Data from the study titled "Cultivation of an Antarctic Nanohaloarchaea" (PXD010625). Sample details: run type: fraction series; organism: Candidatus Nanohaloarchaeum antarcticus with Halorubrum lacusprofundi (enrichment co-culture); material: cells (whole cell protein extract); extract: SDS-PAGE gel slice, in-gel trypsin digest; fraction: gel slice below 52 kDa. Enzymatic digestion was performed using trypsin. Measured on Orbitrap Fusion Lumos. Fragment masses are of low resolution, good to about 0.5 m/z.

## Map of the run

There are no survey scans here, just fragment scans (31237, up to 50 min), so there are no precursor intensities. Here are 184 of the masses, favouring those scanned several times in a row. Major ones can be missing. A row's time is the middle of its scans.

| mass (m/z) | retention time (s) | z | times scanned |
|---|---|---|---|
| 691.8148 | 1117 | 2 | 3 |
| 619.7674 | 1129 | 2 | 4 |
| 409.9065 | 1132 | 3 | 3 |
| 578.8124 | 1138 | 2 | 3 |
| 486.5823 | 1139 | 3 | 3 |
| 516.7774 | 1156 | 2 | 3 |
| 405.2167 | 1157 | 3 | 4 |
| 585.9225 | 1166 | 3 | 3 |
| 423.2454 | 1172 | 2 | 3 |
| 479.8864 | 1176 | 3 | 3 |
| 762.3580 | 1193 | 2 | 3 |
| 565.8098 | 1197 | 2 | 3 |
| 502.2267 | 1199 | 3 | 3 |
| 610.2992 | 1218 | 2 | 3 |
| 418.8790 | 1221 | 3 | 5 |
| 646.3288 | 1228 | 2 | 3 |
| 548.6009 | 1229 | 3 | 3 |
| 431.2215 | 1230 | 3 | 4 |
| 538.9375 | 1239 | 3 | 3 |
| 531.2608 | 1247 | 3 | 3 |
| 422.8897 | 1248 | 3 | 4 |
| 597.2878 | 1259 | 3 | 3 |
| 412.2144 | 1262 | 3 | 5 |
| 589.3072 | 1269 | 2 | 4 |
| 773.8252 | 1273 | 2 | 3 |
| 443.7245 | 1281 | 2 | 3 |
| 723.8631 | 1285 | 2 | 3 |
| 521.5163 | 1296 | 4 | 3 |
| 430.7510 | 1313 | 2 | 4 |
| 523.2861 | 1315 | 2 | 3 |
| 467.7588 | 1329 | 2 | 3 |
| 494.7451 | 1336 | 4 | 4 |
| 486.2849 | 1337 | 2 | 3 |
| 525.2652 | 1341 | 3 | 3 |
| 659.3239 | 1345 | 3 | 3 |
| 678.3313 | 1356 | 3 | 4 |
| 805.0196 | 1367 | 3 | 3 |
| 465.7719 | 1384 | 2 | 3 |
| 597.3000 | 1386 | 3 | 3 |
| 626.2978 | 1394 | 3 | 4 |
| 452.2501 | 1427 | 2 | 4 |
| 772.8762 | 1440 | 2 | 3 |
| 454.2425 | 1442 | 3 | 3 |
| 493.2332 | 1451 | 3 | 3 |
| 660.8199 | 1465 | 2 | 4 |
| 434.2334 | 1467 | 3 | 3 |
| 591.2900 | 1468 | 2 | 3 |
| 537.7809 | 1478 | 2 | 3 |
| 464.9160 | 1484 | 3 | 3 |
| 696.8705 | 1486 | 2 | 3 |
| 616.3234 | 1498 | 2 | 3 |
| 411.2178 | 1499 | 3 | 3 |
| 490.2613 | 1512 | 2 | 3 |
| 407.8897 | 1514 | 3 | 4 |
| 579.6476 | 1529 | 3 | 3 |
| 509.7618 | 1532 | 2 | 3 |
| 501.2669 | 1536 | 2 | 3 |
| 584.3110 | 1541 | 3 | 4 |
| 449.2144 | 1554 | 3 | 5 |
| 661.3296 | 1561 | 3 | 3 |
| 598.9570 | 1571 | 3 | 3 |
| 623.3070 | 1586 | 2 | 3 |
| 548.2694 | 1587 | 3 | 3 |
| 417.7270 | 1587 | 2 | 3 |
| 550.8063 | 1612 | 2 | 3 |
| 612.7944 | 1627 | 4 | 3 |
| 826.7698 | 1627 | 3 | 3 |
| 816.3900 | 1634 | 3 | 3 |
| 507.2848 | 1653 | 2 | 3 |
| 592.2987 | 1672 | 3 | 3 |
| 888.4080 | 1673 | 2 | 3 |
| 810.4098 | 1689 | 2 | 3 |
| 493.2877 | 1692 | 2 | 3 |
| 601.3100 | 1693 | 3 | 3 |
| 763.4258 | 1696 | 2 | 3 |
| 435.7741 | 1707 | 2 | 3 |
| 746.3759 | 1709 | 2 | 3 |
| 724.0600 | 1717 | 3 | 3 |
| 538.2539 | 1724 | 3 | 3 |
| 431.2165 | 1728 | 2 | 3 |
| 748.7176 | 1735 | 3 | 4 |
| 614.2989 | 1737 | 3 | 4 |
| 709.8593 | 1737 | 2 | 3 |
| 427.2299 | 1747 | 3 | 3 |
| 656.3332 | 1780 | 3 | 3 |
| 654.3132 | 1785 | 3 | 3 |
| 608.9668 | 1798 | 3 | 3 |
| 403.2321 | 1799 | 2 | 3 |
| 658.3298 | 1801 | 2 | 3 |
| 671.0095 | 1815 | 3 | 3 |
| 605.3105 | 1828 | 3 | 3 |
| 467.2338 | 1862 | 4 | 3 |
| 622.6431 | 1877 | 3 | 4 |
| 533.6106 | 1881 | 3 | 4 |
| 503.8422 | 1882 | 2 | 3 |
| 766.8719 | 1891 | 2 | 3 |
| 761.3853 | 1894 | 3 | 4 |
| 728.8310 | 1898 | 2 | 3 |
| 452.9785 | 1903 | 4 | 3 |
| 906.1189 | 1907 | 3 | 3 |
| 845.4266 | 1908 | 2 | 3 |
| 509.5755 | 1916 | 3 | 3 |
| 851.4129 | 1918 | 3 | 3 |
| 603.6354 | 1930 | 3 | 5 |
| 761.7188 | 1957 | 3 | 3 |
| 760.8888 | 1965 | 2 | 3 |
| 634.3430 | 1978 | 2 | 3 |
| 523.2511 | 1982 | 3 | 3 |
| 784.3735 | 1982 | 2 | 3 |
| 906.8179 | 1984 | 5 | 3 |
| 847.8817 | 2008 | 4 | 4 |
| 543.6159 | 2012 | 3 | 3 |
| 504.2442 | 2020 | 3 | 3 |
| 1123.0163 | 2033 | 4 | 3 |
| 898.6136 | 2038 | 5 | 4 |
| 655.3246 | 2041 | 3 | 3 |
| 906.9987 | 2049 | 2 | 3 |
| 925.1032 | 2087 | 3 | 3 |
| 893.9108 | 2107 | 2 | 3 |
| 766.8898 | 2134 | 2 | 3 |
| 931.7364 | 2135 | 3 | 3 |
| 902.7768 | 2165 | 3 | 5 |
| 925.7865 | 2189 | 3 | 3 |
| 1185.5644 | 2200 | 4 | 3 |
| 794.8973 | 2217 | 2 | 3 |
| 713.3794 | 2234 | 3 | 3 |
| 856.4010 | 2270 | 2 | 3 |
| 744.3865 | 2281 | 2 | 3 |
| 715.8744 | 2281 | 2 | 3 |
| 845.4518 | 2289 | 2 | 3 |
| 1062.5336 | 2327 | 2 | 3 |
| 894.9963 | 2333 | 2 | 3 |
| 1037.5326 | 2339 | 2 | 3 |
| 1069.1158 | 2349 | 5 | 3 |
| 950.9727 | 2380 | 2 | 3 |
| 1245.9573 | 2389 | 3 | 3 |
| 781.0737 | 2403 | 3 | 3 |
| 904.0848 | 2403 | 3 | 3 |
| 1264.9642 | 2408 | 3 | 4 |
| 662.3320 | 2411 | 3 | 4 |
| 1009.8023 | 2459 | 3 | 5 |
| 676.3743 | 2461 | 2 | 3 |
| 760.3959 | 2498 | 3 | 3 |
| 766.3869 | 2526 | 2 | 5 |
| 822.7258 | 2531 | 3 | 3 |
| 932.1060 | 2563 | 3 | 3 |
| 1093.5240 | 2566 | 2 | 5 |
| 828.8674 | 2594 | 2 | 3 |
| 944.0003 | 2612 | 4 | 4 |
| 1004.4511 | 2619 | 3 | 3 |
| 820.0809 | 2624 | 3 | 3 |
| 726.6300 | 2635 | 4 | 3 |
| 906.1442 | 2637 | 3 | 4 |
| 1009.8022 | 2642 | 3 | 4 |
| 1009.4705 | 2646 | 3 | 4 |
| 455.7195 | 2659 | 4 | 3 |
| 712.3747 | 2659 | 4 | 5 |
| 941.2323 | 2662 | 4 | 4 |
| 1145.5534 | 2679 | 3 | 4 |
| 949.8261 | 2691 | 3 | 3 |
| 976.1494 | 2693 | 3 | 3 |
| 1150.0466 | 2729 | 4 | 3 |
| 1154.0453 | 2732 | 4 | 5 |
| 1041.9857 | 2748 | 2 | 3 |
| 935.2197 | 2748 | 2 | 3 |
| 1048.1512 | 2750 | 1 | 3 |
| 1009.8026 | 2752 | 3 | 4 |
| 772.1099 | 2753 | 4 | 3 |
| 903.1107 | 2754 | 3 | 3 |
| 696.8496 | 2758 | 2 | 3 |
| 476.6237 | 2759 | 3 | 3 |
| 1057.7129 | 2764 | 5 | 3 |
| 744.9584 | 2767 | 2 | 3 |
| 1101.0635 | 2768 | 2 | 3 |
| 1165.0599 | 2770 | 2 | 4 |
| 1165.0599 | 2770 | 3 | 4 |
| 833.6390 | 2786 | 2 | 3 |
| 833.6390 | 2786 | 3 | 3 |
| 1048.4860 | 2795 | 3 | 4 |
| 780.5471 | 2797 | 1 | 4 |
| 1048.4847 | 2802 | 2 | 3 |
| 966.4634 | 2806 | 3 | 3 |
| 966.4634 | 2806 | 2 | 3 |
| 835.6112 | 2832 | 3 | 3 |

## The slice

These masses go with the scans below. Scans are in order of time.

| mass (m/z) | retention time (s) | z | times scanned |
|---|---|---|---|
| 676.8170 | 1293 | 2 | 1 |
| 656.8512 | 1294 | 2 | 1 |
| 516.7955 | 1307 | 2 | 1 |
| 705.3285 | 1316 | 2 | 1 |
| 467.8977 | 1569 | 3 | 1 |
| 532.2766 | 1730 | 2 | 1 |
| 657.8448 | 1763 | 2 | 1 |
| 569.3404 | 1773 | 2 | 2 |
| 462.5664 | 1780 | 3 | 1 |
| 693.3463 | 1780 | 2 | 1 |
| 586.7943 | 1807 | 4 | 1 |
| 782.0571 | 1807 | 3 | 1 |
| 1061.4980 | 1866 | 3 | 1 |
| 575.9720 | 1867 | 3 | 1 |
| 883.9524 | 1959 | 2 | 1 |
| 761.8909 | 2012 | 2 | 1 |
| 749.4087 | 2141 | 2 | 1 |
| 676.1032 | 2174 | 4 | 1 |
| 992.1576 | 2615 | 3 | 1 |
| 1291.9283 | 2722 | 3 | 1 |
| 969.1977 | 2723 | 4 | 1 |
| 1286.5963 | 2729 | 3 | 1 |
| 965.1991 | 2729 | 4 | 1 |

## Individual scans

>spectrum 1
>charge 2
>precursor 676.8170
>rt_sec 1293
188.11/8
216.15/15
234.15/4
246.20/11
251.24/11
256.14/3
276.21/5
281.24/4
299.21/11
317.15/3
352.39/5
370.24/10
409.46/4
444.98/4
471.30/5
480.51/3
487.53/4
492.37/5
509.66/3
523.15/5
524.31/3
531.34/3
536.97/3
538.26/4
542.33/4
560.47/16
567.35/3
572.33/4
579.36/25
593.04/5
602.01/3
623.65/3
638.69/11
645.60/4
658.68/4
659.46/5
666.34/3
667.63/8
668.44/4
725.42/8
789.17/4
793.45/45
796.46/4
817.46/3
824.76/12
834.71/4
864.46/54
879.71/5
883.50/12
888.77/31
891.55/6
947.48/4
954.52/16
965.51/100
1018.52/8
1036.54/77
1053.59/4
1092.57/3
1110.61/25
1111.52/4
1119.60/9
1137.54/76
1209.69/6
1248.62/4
Candidate peptides:
- NTTATADVSSETR (secure)
Fragment matches: 188.11 [a2], 216.15 [b2], 276.21 [y2], 299.21 [b3-H2O], 317.15 [b3], 370.24 [b4-H2O], 471.30 [b5-H2O], 492.37 [y4], 542.33 [b6-H2O], 560.47 [y11-H2O^2 or b6], 579.36 [y5], 793.45 [y7], 864.46 [y8], 947.48 [y9-H2O], 965.51 [y9], 1018.52 [y10-H2O], 1036.54 [y10], 1119.60 [y11-H2O], 1137.54 [y11]

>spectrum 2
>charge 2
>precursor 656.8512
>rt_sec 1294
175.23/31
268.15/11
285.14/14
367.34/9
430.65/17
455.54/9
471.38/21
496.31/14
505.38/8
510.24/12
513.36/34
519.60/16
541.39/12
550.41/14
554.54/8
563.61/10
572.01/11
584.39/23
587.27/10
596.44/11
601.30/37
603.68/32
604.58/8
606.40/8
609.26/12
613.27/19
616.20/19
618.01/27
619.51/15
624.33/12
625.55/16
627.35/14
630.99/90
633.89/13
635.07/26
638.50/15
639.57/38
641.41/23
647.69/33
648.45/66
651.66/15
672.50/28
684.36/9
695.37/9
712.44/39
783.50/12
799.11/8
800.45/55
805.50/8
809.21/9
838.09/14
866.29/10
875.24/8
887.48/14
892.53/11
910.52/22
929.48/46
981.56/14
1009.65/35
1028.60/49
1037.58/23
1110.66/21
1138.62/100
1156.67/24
Candidate peptides:
- AGRVEQAPTVER (secure)
Fragment matches: 175.23 [y1], 268.15 [b3-NH3], 285.14 [b3], 367.34 [b4-NH3], 496.31 [b5-NH3], 513.36 [b5], 584.39 [y5-NH3], 601.30 [y5], 624.33 [b6-NH3], 641.41 [b6], 647.69 [precursor-H2O^2], 672.50 [y6], 695.37 [b7-NH3], 712.44 [b7], 783.50 [y7-NH3], 800.45 [y7], 892.53 [b9-H2O], 910.52 [b9], 929.48 [y8], 981.56 [a10], 1009.65 [b10], 1028.60 [y9], 1110.66 [a11], 1138.62 [b11]

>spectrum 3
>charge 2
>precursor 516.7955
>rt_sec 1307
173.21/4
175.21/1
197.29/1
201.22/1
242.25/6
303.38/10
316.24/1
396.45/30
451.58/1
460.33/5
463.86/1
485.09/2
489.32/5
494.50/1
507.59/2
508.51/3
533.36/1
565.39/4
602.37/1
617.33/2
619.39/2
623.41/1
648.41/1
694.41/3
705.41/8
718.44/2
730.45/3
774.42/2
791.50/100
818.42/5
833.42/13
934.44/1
Candidate peptides:
- LKPEFDKR (secure)
Fragment matches: 175.21 [y1], 242.25 [b2], 303.38 [y2], 396.45 [y6^2], 460.33 [y7^2], 565.39 [y4], 694.41 [y5], 730.45 [b6], 774.42 [y6-NH3], 791.50 [y6]

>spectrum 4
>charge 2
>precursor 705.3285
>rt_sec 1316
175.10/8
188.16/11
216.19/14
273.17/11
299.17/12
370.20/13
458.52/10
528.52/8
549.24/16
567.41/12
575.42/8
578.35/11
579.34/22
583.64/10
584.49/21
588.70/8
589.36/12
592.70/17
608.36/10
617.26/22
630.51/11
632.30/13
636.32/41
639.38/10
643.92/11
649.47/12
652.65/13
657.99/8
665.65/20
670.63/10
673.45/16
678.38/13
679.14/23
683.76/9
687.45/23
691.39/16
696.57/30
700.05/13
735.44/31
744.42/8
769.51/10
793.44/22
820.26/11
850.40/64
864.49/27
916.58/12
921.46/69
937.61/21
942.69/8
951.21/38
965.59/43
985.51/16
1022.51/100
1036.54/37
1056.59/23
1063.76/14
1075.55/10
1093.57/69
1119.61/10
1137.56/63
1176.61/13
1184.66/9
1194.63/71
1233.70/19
Against scan 1, the neutral mass is about 57.02 Da heavier. The peaks in common include scan 1's b2. Moved by the same mass: that scan's y4 to 549.24, y5 to 636.32, y7 to 850.40, y8 to 921.46, y9 to 1022.51.
Candidate peptides:
- NTTATADVSSE(+57.02)TR (favoured)
Fragment matches: 175.10 [y1], 188.16 [a2], 216.19 [b2], 299.17 [b3-H2O], 370.20 [b4-H2O], 549.24 [y4], 636.32 [y5], 696.57 [precursor-H2O^2], 735.44 [y6], 850.40 [y7], 921.46 [y8], 1022.51 [y9], 1075.55 [y10-H2O], 1093.57 [y10], 1176.61 [y11-H2O], 1194.63 [y11]

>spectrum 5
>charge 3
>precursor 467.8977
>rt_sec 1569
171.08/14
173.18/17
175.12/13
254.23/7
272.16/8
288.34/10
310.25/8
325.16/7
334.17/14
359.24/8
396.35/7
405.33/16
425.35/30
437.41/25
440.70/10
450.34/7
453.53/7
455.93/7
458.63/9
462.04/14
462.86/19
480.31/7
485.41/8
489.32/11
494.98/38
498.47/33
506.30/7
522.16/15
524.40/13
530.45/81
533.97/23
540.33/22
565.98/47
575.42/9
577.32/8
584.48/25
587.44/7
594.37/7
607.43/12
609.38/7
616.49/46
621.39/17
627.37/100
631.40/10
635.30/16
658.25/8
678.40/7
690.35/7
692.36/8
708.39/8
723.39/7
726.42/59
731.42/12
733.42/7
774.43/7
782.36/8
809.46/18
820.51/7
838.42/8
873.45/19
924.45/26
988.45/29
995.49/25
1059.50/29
Candidate peptides:
- GITAADM(+15.99)VSDHIR (secure)
Fragment matches: 171.08 [b2], 175.12 [y1], 254.23 [b3-H2O], 272.16 [b3], 288.34 [y2], 325.16 [b4-H2O], 396.35 [b5-H2O], 425.35 [y3], 437.41 [y7^2], 462.04 [precursor-H2O^3], 480.31 [b10-H2O^2], 489.32 [b10^2], 494.98 [y8^2], 530.45 [y9^2], 540.33 [y4], 565.98 [y10^2], 607.43 [y11-H2O^2], 609.38 [y5-H2O], 616.49 [y11^2], 627.37 [y5], 658.25 [b7-H2O], 708.39 [y6-H2O], 726.42 [y6], 873.45 [y7], 988.45 [y8], 1059.50 [y9]

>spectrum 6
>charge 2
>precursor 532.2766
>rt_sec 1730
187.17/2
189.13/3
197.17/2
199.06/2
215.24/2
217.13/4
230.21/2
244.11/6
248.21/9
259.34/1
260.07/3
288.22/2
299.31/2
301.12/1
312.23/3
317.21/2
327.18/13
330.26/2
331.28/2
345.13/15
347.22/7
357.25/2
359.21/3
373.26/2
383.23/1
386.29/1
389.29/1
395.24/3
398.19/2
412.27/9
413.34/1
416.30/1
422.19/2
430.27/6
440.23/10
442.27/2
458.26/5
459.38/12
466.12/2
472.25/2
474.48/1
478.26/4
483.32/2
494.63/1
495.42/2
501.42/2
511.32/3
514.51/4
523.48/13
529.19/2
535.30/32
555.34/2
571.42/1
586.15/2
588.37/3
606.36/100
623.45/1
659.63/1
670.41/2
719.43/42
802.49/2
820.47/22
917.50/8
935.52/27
Candidate peptides:
- GADTIAGMVTK (secure)
Fragment matches: 244.11 [b3], 248.21 [y2], 327.18 [b4-H2O], 345.13 [b4], 347.22 [y3], 430.27 [a5], 440.23 [b5-H2O], 458.26 [b5], 459.38 [y9-H2O^2], 478.26 [y4], 511.32 [b6-H2O], 523.48 [precursor-H2O^2], 535.30 [y5], 588.37 [y6-H2O], 606.36 [y6], 719.43 [y7], 820.47 [y8], 935.52 [y9]

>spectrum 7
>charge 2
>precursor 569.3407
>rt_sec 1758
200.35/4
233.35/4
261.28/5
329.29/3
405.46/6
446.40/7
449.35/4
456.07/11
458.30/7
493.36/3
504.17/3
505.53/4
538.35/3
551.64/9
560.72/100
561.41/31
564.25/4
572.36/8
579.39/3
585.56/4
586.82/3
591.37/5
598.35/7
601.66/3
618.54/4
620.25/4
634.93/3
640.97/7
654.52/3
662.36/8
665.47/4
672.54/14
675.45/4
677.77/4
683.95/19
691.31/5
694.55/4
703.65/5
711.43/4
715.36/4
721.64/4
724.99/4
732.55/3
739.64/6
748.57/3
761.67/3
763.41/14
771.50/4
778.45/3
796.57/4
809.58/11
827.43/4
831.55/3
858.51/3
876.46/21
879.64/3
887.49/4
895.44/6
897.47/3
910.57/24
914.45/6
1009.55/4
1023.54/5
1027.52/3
Candidate peptides:
- QVTHLLSLAR (secure)
Fragment matches: 200.35 [a2], 329.29 [b3], 446.40 [y4], 449.35 [b4-NH3], 456.07 [y8^2], 560.72 [precursor-H2O^2], 579.39 [b5], 654.52 [y6-H2O], 672.54 [y6], 675.45 [b6-NH3], 809.58 [y7], 910.57 [y8]

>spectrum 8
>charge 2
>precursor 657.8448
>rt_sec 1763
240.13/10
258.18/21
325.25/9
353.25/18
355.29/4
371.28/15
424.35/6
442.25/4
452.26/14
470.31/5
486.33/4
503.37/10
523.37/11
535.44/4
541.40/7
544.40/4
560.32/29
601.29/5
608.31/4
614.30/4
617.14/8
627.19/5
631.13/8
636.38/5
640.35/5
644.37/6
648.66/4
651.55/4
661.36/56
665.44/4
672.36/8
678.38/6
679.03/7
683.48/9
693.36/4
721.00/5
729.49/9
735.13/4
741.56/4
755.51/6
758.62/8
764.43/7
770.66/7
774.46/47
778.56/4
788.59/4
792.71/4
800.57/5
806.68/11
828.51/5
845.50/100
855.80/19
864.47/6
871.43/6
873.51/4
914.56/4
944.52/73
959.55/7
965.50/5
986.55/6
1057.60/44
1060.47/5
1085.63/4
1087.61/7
Candidate peptides:
- EQIVAITGPC(+57.02)AR (secure)
Fragment matches: 240.13 [b2-H2O], 258.18 [b2], 353.25 [b3-H2O], 371.28 [b3], 442.25 [a4], 452.26 [b4-H2O], 470.31 [b4], 486.33 [y4-NH3], 503.37 [y4], 523.37 [b5-H2O], 541.40 [b5], 560.32 [y5], 636.38 [b6-H2O], 644.37 [y6-NH3], 661.36 [y6], 755.51 [b7], 774.46 [y7], 828.51 [y8-NH3], 845.50 [y8], 944.52 [y9], 1057.60 [y10]

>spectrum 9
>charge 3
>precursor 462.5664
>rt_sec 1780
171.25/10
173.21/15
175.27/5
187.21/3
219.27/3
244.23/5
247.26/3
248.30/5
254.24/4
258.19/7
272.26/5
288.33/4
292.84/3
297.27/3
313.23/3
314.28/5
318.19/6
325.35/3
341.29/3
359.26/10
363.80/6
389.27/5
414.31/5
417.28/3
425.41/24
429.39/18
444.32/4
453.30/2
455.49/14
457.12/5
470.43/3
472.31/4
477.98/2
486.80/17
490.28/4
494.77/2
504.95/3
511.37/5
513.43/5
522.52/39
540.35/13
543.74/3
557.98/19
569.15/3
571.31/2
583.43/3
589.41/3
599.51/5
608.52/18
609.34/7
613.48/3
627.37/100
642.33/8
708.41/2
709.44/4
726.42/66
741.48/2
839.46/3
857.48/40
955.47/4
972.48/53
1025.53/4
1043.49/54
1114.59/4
Against scan 5, the neutral mass is about 15.99 Da lighter. Recurring here: that scan's b2, b3, y1, y2, y3, y4, y5 and y6. Moved by the same mass, divided by the ion's charge: scan 5's y7 to 857.48, y7^2 to 429.39, y8 to 972.48, y8^2 to 486.80, y9 to 1043.49.
Candidate peptides:
- GITAADMVSDHIR (secure)
Fragment matches: 171.25 [b2], 175.27 [y1], 244.23 [a3], 254.24 [b3-H2O], 272.26 [b3], 288.33 [y2], 363.80 [y6^2], 414.31 [b5], 425.41 [y3], 429.39 [y7^2], 472.31 [b10-H2O^2], 486.80 [y8^2], 522.52 [y9^2], 540.35 [y4], 557.98 [y10^2], 608.52 [y11^2], 627.37 [y5], 642.33 [b7-H2O], 708.41 [y6-H2O], 709.44 [y6-NH3], 726.42 [y6], 839.46 [y7-H2O], 857.48 [y7], 955.47 [y8-NH3], 972.48 [y8], 1025.53 [y9-H2O], 1043.49 [y9], 1114.59 [y10]

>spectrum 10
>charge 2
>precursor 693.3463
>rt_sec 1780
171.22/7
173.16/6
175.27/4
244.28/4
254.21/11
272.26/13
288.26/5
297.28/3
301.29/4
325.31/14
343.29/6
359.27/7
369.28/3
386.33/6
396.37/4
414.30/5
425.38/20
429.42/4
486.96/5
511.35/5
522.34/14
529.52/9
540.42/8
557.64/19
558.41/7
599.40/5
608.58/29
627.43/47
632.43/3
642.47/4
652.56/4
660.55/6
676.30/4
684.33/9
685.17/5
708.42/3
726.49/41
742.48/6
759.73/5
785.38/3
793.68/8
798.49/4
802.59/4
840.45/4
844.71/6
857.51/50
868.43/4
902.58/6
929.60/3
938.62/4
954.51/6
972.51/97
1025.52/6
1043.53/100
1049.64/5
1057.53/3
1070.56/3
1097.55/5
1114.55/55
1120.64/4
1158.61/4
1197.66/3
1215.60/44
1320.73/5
The same neutral mass as scan 9, at another charge and at about the same time. Recurring here: scan 9's y7, y7^2, y8, y8^2, y9, y10, y10^2 and y11^2.
Candidate peptides:
- GITAADMVSDHIR (secure)
Fragment matches: 171.22 [b2], 175.27 [y1], 244.28 [a3], 254.21 [b3-H2O], 272.26 [b3], 288.26 [y2], 325.31 [b4-H2O], 343.29 [b4], 386.33 [a5], 396.37 [b5-H2O], 414.30 [b5], 425.38 [y3], 429.42 [y7^2], 486.96 [y8^2], 511.35 [b6-H2O], 522.34 [y4-H2O or y9^2], 529.52 [b6], 540.42 [y4], 557.64 [y10^2], 608.58 [y11^2], 627.43 [y5], 632.43 [a7], 642.47 [b7-H2O], 684.33 [precursor-H2O^2], 708.42 [y6-H2O], 726.49 [y6], 840.45 [y7-NH3], 857.51 [y7], 954.51 [y8-H2O], 972.51 [y8], 1025.52 [y9-H2O], 1043.53 [y9], 1070.56 [a11], 1097.55 [y10-NH3], 1114.55 [y10], 1197.66 [y11-H2O], 1215.60 [y11]

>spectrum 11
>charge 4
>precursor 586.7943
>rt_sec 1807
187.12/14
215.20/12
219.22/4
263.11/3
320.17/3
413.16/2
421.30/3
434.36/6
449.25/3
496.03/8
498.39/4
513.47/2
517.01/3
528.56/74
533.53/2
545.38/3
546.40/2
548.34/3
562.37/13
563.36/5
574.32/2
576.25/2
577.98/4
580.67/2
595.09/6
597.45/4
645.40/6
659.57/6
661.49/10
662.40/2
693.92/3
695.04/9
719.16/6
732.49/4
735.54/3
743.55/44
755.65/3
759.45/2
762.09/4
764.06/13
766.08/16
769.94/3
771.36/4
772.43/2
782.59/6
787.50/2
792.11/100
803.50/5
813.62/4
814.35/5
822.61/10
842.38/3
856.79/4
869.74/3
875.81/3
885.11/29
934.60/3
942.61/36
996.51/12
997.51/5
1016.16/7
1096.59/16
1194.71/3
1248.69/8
Candidate peptides:
- TLVFDGEPPAEYERVHETVR (secure)
Fragment matches: 187.12 [a2], 215.20 [b2], 528.56 [y13^3], 576.25 [b5], 659.57 [y10^2], 695.04 [y11^2], 743.55 [y12^2], 792.11 [y13^2], 885.11 [y15^2], 942.61 [y16^2], 1016.16 [y17^2]

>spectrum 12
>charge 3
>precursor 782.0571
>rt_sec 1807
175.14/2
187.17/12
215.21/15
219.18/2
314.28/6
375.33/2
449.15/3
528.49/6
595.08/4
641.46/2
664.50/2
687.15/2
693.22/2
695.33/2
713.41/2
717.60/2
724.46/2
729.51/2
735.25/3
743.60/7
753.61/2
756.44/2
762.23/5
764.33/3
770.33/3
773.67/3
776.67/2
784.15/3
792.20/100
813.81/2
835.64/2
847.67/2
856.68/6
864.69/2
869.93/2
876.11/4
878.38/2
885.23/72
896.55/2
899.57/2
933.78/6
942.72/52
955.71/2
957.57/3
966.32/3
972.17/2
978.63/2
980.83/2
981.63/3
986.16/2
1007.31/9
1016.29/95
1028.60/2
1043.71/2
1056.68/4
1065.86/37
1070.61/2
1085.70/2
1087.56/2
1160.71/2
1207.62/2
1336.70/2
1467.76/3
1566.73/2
Same neutral mass as scan 11, in a different charge state and at about the same time. Recurring here: that scan's b2, y12^2, y13^2, y13^3, y15^2, y16^2 and y17^2.
Candidate peptides:
- TLVFDGEPPAEYERVHETVR (secure)
Fragment matches: 175.14 [y1], 187.17 [a2], 215.21 [b2], 314.28 [b3], 375.33 [y3], 528.49 [y13^3], 595.08 [y9^2], 641.46 [y5], 743.60 [y12^2], 762.23 [b7], 792.20 [y13^2], 847.67 [y14-H2O^2], 856.68 [y14^2], 876.11 [y15-H2O^2], 885.23 [y15^2], 896.55 [y7], 942.72 [y16^2], 1007.31 [y17-H2O^2], 1016.29 [y17^2], 1056.68 [y18-H2O^2], 1065.86 [y18^2], 1467.76 [y12-H2O]

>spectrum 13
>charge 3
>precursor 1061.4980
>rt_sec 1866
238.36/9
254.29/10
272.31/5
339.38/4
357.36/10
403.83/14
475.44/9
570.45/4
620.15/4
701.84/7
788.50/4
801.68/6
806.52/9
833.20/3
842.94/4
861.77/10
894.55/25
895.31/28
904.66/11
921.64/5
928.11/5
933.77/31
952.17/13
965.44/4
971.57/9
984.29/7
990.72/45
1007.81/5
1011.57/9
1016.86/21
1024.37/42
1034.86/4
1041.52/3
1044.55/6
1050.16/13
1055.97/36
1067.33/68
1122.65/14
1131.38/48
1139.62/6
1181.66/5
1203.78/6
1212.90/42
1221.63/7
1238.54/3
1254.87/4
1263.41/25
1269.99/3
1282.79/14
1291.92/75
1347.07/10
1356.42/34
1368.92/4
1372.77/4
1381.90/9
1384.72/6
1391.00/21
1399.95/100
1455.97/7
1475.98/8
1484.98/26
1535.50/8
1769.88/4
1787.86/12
Candidate peptides:
- LTGISEGTYKTEDGETVYVAFDESDRGSR (secure)
Fragment matches: 238.36 [y4^2], 254.29 [b3-H2O], 272.31 [b3], 339.38 [y6^2], 357.36 [a4], 403.83 [y7^2], 475.44 [y4], 570.45 [y10^2], 788.50 [y7-H2O], 801.68 [y14^2], 806.52 [y7], 861.77 [y23^3], 894.55 [y16^2], 904.66 [y24^3], 921.64 [y8], 933.77 [y25^3], 952.17 [y17^2], 971.57 [y26^3], 1016.86 [y18^2], 1067.33 [y19^2], 1131.38 [y20^2 or b21^2], 1139.62 [y10], 1203.78 [y21-H2O^2], 1212.90 [y21^2], 1221.63 [y11-NH3], 1238.54 [y11], 1263.41 [y22^2], 1282.79 [y23-H2O^2], 1291.92 [y23^2], 1347.07 [y24-H2O^2], 1356.42 [y24^2], 1384.72 [y12-NH3], 1391.00 [y25-H2O^2 or y25-NH3^2], 1399.95 [y25^2], 1484.98 [y27^2], 1535.50 [y28^2], 1769.88 [y16-H2O], 1787.86 [y16]

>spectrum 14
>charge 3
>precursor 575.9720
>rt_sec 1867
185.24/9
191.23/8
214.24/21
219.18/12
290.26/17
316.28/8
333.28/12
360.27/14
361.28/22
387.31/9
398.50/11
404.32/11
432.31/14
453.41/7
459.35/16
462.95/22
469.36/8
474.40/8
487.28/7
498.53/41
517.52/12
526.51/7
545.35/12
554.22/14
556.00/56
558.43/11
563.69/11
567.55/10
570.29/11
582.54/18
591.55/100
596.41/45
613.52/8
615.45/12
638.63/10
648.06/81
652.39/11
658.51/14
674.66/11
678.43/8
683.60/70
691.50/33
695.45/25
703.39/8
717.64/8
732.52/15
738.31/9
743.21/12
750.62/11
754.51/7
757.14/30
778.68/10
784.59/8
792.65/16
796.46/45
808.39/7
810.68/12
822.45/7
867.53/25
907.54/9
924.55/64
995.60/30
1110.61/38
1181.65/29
Candidate peptides:
- AAAFALADAGATVHVANR (secure)
Fragment matches: 214.24 [b3], 333.28 [a4], 360.27 [y3], 361.28 [b4], 404.32 [a5], 432.31 [b5], 459.35 [y4], 462.95 [y9^2], 498.53 [y10^2], 545.35 [b6], 556.00 [y11^2], 570.29 [precursor-H2O^3], 582.54 [y12-H2O^2], 591.55 [y12^2], 596.41 [y5], 648.06 [y13^2], 678.43 [y6-NH3], 683.60 [y14^2], 695.45 [y6], 703.39 [a8], 757.14 [y15^2], 792.65 [y16^2], 796.46 [y7], 867.53 [y8], 907.54 [y9-NH3], 924.55 [y9], 995.60 [y10], 1110.61 [y11], 1181.65 [y12]

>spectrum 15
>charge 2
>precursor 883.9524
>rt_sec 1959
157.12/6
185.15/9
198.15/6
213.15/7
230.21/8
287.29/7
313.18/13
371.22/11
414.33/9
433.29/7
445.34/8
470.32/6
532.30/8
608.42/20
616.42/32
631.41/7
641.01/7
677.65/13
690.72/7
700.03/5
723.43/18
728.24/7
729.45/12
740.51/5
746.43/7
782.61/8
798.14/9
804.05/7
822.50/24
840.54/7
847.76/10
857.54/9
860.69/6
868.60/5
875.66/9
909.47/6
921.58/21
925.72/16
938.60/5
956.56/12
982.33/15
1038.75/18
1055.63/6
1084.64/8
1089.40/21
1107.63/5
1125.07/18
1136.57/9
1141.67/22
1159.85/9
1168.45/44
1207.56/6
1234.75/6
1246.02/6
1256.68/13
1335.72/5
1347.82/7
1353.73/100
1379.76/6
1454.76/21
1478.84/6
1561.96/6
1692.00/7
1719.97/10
Candidate peptides:
- ALQTPDGYVVDYGAVAK (secure)
Fragment matches: 157.12 [a2], 185.15 [b2], 313.18 [b3], 371.22 [y4-NH3], 414.33 [b4], 445.34 [y5], 608.42 [y6], 677.65 [y13^2], 723.43 [y7], 822.50 [y8], 921.58 [y9], 1084.64 [y10], 1141.67 [y11], 1256.68 [y12], 1335.72 [y13-H2O], 1353.73 [y13], 1379.76 [b13], 1454.76 [y14]

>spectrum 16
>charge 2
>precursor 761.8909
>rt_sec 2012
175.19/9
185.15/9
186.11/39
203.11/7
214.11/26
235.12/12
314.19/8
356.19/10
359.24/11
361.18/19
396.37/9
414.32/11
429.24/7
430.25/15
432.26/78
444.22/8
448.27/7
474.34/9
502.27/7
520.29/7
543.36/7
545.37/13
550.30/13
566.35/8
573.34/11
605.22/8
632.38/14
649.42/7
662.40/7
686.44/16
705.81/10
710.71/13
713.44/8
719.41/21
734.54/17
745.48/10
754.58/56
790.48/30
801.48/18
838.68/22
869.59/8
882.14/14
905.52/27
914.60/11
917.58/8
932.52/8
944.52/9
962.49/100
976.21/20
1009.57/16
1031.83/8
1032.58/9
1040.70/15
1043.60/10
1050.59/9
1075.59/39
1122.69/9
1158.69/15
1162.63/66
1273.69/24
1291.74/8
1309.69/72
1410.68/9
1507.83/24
Candidate peptides:
- NVFSLGDASSLPTSK (secure)
Fragment matches: 186.11 [a2], 214.11 [b2], 361.18 [b3], 414.32 [y4-H2O], 430.25 [b4-H2O], 432.26 [y4], 448.27 [b4], 543.36 [b5-H2O], 545.37 [y5], 632.38 [y6], 719.41 [y7], 790.48 [y8], 905.52 [y9], 944.52 [y10-H2O], 962.49 [y10], 1075.59 [y11], 1162.63 [y12], 1291.74 [y13-H2O], 1309.69 [y13]

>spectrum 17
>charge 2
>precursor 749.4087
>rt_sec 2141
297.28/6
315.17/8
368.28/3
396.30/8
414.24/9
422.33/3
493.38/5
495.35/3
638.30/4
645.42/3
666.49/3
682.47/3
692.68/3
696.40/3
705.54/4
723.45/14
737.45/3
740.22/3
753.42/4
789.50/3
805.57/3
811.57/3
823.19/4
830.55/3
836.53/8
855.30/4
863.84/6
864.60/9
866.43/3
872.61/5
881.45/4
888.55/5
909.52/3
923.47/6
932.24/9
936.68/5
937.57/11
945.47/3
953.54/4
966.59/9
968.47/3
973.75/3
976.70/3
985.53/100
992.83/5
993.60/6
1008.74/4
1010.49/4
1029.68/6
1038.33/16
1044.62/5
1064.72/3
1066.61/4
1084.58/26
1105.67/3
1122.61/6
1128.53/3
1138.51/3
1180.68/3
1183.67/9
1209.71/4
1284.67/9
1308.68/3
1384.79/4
Candidate peptides:
- VNTVVPGWVEIER (probable)
Fragment matches: 297.28 [b3-H2O], 315.17 [b3], 396.30 [b4-H2O], 414.24 [b4], 493.38 [y8^2], 495.35 [b5-H2O], 645.42 [y5], 836.53 [b8-NH3], 888.55 [y7], 968.47 [y8-NH3], 985.53 [y8], 1066.61 [y9-H2O], 1084.58 [y9], 1183.67 [y10], 1284.67 [y11]

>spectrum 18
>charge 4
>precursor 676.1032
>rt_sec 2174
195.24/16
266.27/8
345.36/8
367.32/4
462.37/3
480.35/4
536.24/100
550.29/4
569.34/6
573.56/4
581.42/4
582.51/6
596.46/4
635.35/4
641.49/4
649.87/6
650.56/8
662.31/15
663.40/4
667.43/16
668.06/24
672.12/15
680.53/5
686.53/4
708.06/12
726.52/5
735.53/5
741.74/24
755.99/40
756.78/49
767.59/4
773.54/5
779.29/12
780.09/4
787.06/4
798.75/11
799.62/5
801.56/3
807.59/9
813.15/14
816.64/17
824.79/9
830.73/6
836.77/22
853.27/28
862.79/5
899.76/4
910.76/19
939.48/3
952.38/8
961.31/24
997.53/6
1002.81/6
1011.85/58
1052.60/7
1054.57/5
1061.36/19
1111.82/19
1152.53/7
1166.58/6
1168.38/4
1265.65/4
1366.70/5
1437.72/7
Candidate peptides:
- GHATLTVTTDGHPDIDLRDLIDVAR (secure)
Fragment matches: 195.24 [b2], 266.27 [b3], 345.36 [y3], 367.32 [b4], 462.37 [b5-H2O], 480.35 [b5], 536.24 [y9^2], 550.29 [y14^3], 573.56 [y5], 581.42 [b6], 596.46 [b12^2], 680.53 [b7], 686.53 [y6], 741.74 [y20^3], 755.99 [y13^2], 779.29 [y21^3], 801.56 [y7], 807.59 [b16-H2O^2], 813.15 [y22^3], 816.64 [b16^2], 824.79 [y14^2], 836.77 [y23^3], 853.27 [y15^2], 910.76 [y16^2], 952.38 [y17-H2O^2], 961.31 [y17^2], 997.53 [b10], 1002.81 [y18-H2O^2], 1011.85 [y18^2], 1054.57 [b11], 1061.36 [y19^2], 1111.82 [y20^2], 1168.38 [y21^2]

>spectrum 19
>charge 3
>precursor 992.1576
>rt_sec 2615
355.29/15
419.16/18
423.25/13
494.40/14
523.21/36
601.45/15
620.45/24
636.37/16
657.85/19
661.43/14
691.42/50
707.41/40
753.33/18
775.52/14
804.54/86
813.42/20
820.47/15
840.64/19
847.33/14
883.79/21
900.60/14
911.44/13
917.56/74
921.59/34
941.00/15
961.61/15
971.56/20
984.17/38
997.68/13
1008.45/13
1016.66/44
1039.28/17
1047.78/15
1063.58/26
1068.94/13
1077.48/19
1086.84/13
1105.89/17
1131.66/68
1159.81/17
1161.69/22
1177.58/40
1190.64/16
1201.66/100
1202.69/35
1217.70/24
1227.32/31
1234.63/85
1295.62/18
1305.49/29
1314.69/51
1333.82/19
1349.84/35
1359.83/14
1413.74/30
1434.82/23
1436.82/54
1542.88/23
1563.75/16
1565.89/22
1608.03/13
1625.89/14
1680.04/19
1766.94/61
Candidate peptides:
- FAFGVDQDQSISNESFADVILASMVKR (secure)
Fragment matches: 423.25 [b4], 620.45 [y5], 691.42 [y6], 804.54 [y7], 813.42 [b15^2], 840.64 [y15^2], 883.79 [y16^2], 900.60 [y8-NH3], 917.56 [y8], 941.00 [y17^2], 984.17 [y18^2], 1008.45 [b9], 1016.66 [y9], 1039.28 [y19-H2O^2], 1105.89 [y20^2], 1131.66 [y10], 1190.64 [b11-H2O], 1202.69 [y11], 1227.32 [y22^2], 1295.62 [b12], 1305.49 [y24^2], 1349.84 [y12], 1436.82 [y13], 1565.89 [y14], 1680.04 [y15], 1766.94 [y16]

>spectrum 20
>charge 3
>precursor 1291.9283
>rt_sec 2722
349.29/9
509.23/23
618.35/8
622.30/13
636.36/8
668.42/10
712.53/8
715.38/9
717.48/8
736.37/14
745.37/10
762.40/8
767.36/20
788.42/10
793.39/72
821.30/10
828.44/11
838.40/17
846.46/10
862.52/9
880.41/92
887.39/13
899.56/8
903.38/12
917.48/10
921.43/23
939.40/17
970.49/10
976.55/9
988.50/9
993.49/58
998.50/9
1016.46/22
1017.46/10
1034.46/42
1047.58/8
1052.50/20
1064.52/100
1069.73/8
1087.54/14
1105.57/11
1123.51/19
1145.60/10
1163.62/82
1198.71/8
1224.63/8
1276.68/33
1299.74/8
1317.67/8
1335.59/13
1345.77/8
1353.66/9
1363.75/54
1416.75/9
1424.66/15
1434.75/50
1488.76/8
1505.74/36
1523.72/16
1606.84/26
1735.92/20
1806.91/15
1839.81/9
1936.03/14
Candidate peptides:
- DAM(+15.99)GMNMATIATEAVC(+57.02)GVVEAETAASLVALSGNLC(+57.02)SDK (uncertain)
- DAMGM(+15.99)NMATIATEAVC(+57.02)GVVEAETAASLVALSGNLC(+57.02)SDK (uncertain)
- DAMGMNM(+15.99)ATIATEAVC(+57.02)GVVEAETAASLVALSGNLC(+57.02)SDK (outside chance)
The site of the modification is ambiguous.
Fragment matches (top candidate): 349.29 [y3], 509.23 [y4], 618.35 [b6-H2O], 622.30 [y5], 636.36 [b6], 736.37 [y6], 762.40 [b15^2], 767.36 [b7], 793.39 [y7], 821.30 [b8-NH3], 838.40 [b8], 880.41 [y8], 921.43 [b9-H2O], 939.40 [b9], 976.55 [y9-NH3], 993.49 [y9], 1034.46 [b20^2 or b10-H2O], 1047.58 [y10-NH3], 1052.50 [b10], 1064.52 [y10], 1105.57 [b11-H2O], 1123.51 [b11], 1145.60 [y11-H2O], 1163.62 [y11], 1224.63 [b12], 1276.68 [y12], 1299.74 [b26^2], 1335.59 [b13-H2O], 1345.77 [y13-H2O], 1353.66 [b13], 1363.75 [y13], 1416.75 [y14-H2O], 1424.66 [b14], 1434.75 [y14], 1488.76 [y15-NH3 or b30-H2O^2], 1505.74 [y15], 1523.72 [b15], 1606.84 [y16], 1735.92 [y17], 1806.91 [y18], 1839.81 [b18], 1936.03 [y19]

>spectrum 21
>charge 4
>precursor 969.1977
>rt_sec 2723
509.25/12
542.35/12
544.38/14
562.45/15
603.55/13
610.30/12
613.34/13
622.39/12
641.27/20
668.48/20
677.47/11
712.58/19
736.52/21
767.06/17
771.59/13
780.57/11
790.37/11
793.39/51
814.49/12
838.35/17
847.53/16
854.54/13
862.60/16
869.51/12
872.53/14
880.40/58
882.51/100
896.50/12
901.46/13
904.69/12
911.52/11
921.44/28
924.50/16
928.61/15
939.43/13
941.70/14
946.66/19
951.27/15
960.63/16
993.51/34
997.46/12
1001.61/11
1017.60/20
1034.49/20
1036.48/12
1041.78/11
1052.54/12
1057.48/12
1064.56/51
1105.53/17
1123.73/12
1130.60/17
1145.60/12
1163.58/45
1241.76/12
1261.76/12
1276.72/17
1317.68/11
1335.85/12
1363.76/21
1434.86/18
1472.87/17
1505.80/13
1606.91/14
Candidate peptides:
- DAMGM(+15.99)NMATIATEAVC(+57.02)GVVEAETAASLVALSGNLC(+57.02)SDK (outside chance)
- DAMGMNM(+15.99)ATIATEAVC(+57.02)GVVEAETAASLVALSGNLC(+57.02)SDK (outside chance)
- DAM(+15.99)GMNMATIATEAVC(+57.02)GVVEAETAASLVALSGNLC(+57.02)SDK (outside chance)
The site of the modification is ambiguous.
Fragment matches (top candidate): 509.25 [y4], 622.39 [y5], 736.52 [y6], 793.39 [y7], 838.35 [b8], 880.40 [y8], 921.44 [b9-H2O], 939.43 [b9], 993.51 [y9], 1034.49 [b10-H2O or b20^2], 1052.54 [b10], 1064.56 [y10], 1105.53 [b11-H2O], 1145.60 [y11-H2O], 1163.58 [y11], 1276.72 [y12], 1363.76 [y13], 1434.86 [y14], 1505.80 [y15], 1606.91 [y16]

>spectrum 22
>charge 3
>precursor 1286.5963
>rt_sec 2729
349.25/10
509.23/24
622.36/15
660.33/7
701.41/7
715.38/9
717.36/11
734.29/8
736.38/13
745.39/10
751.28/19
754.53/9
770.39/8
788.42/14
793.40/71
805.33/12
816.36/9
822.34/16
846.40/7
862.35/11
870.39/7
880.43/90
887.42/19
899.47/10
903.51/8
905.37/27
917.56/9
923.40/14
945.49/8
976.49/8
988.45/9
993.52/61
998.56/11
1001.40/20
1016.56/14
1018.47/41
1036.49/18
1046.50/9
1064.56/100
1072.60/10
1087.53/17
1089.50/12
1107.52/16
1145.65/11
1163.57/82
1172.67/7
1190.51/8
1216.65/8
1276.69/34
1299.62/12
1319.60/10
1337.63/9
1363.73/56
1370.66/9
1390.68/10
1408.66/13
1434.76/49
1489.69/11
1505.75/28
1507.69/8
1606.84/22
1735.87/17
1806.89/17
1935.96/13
Candidate peptides:
- DAMGMNMATIATEAVC(+57.02)GVVEAETAASLVALSGNLC(+57.02)SDK (secure)
Fragment matches: 349.25 [y3], 509.23 [y4], 622.36 [y5], 734.29 [b7-NH3], 736.38 [y6], 751.28 [b7], 754.53 [b15^2], 793.40 [y7], 805.33 [b8-NH3], 822.34 [b8], 862.35 [y8-H2O], 880.43 [y8], 905.37 [b9-H2O], 923.40 [b9], 976.49 [y9-NH3], 993.52 [y9], 1018.47 [b10-H2O or y20^2], 1036.49 [b10], 1046.50 [y10-H2O], 1064.56 [y10], 1087.53 [y22-NH3^2 or y22-H2O^2], 1089.50 [b11-H2O], 1107.52 [b11], 1145.65 [y11-H2O], 1163.57 [y11], 1190.51 [b12-H2O], 1216.65 [y24-H2O^2], 1276.69 [y12], 1319.60 [b13-H2O], 1337.63 [b13], 1363.73 [y13], 1390.68 [b14-H2O], 1408.66 [b14], 1434.76 [y14], 1489.69 [b15-H2O or b30^2], 1505.75 [y15], 1507.69 [b15], 1606.84 [y16], 1735.87 [y17], 1806.89 [y18], 1935.96 [y19]

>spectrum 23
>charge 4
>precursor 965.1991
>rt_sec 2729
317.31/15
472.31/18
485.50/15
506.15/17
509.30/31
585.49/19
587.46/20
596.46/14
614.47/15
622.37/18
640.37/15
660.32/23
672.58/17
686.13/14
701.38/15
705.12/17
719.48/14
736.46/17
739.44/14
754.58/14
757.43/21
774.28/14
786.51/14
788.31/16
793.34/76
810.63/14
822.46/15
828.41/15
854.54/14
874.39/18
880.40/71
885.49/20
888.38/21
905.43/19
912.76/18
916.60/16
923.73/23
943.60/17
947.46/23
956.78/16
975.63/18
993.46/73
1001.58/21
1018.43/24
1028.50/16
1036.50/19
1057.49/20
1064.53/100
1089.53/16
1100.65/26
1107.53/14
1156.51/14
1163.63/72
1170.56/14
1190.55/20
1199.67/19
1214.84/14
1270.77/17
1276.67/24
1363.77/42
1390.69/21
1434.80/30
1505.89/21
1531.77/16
The same neutral mass as scan 22, at another charge and at about the same time. Recurring here: that scan's y8, y9, y10, y11, y12, y13, y14 and y15.
Candidate peptides:
- DAMGMNMATIATEAVC(+57.02)GVVEAETAASLVALSGNLC(+57.02)SDK (probable)
Fragment matches: 506.15 [b5], 509.30 [y4], 622.37 [y5], 736.46 [y6], 793.34 [y7], 822.46 [b8], 880.40 [y8], 905.43 [b9-H2O], 993.46 [y9], 1018.43 [b10-H2O or y20^2], 1036.50 [b10], 1064.53 [y10], 1089.53 [b11-H2O], 1107.53 [b11], 1163.63 [y11], 1190.55 [b12-H2O], 1276.67 [y12], 1363.77 [y13], 1390.69 [b14-H2O], 1434.80 [y14], 1505.89 [y15]

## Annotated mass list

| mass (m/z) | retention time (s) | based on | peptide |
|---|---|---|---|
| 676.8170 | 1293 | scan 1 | NTTATADVSSETR |
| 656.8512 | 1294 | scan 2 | AGRVEQAPTVER |
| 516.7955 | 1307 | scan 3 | LKPEFDKR |
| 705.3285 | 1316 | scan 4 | NTTATADVSSE(+57.02)TR (uncertain) |
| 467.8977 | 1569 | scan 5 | GITAADM(+15.99)VSDHIR |
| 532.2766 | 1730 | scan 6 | GADTIAGMVTK |
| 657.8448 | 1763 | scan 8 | EQIVAITGPC(+57.02)AR |
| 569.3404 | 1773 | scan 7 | QVTHLLSLAR |
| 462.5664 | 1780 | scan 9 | GITAADMVSDHIR |
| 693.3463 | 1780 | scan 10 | GITAADMVSDHIR |
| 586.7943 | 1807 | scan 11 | TLVFDGEPPAEYERVHETVR |
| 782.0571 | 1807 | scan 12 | TLVFDGEPPAEYERVHETVR |
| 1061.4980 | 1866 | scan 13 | LTGISEGTYKTEDGETVYVAFDESDRGSR |
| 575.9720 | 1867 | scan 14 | AAAFALADAGATVHVANR |
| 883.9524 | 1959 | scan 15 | ALQTPDGYVVDYGAVAK |
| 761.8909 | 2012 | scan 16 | NVFSLGDASSLPTSK |
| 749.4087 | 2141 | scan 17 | VNTVVPGWVEIER |
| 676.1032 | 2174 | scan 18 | GHATLTVTTDGHPDIDLRDLIDVAR |
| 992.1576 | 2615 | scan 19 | FAFGVDQDQSISNESFADVILASMVKR |
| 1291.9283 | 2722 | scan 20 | DAM(+15.99)GMNMATIATEAVC(+57.02)GVVEAETAASLVALSGNLC(+57.02)SDK (site uncertain) |
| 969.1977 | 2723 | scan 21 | DAMGM(+15.99)NMATIATEAVC(+57.02)GVVEAETAASLVALSGNLC(+57.02)SDK (site uncertain) |
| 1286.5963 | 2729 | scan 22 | DAMGMNMATIATEAVC(+57.02)GVVEAETAASLVALSGNLC(+57.02)SDK |
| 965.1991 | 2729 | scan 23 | DAMGMNMATIATEAVC(+57.02)GVVEAETAASLVALSGNLC(+57.02)SDK |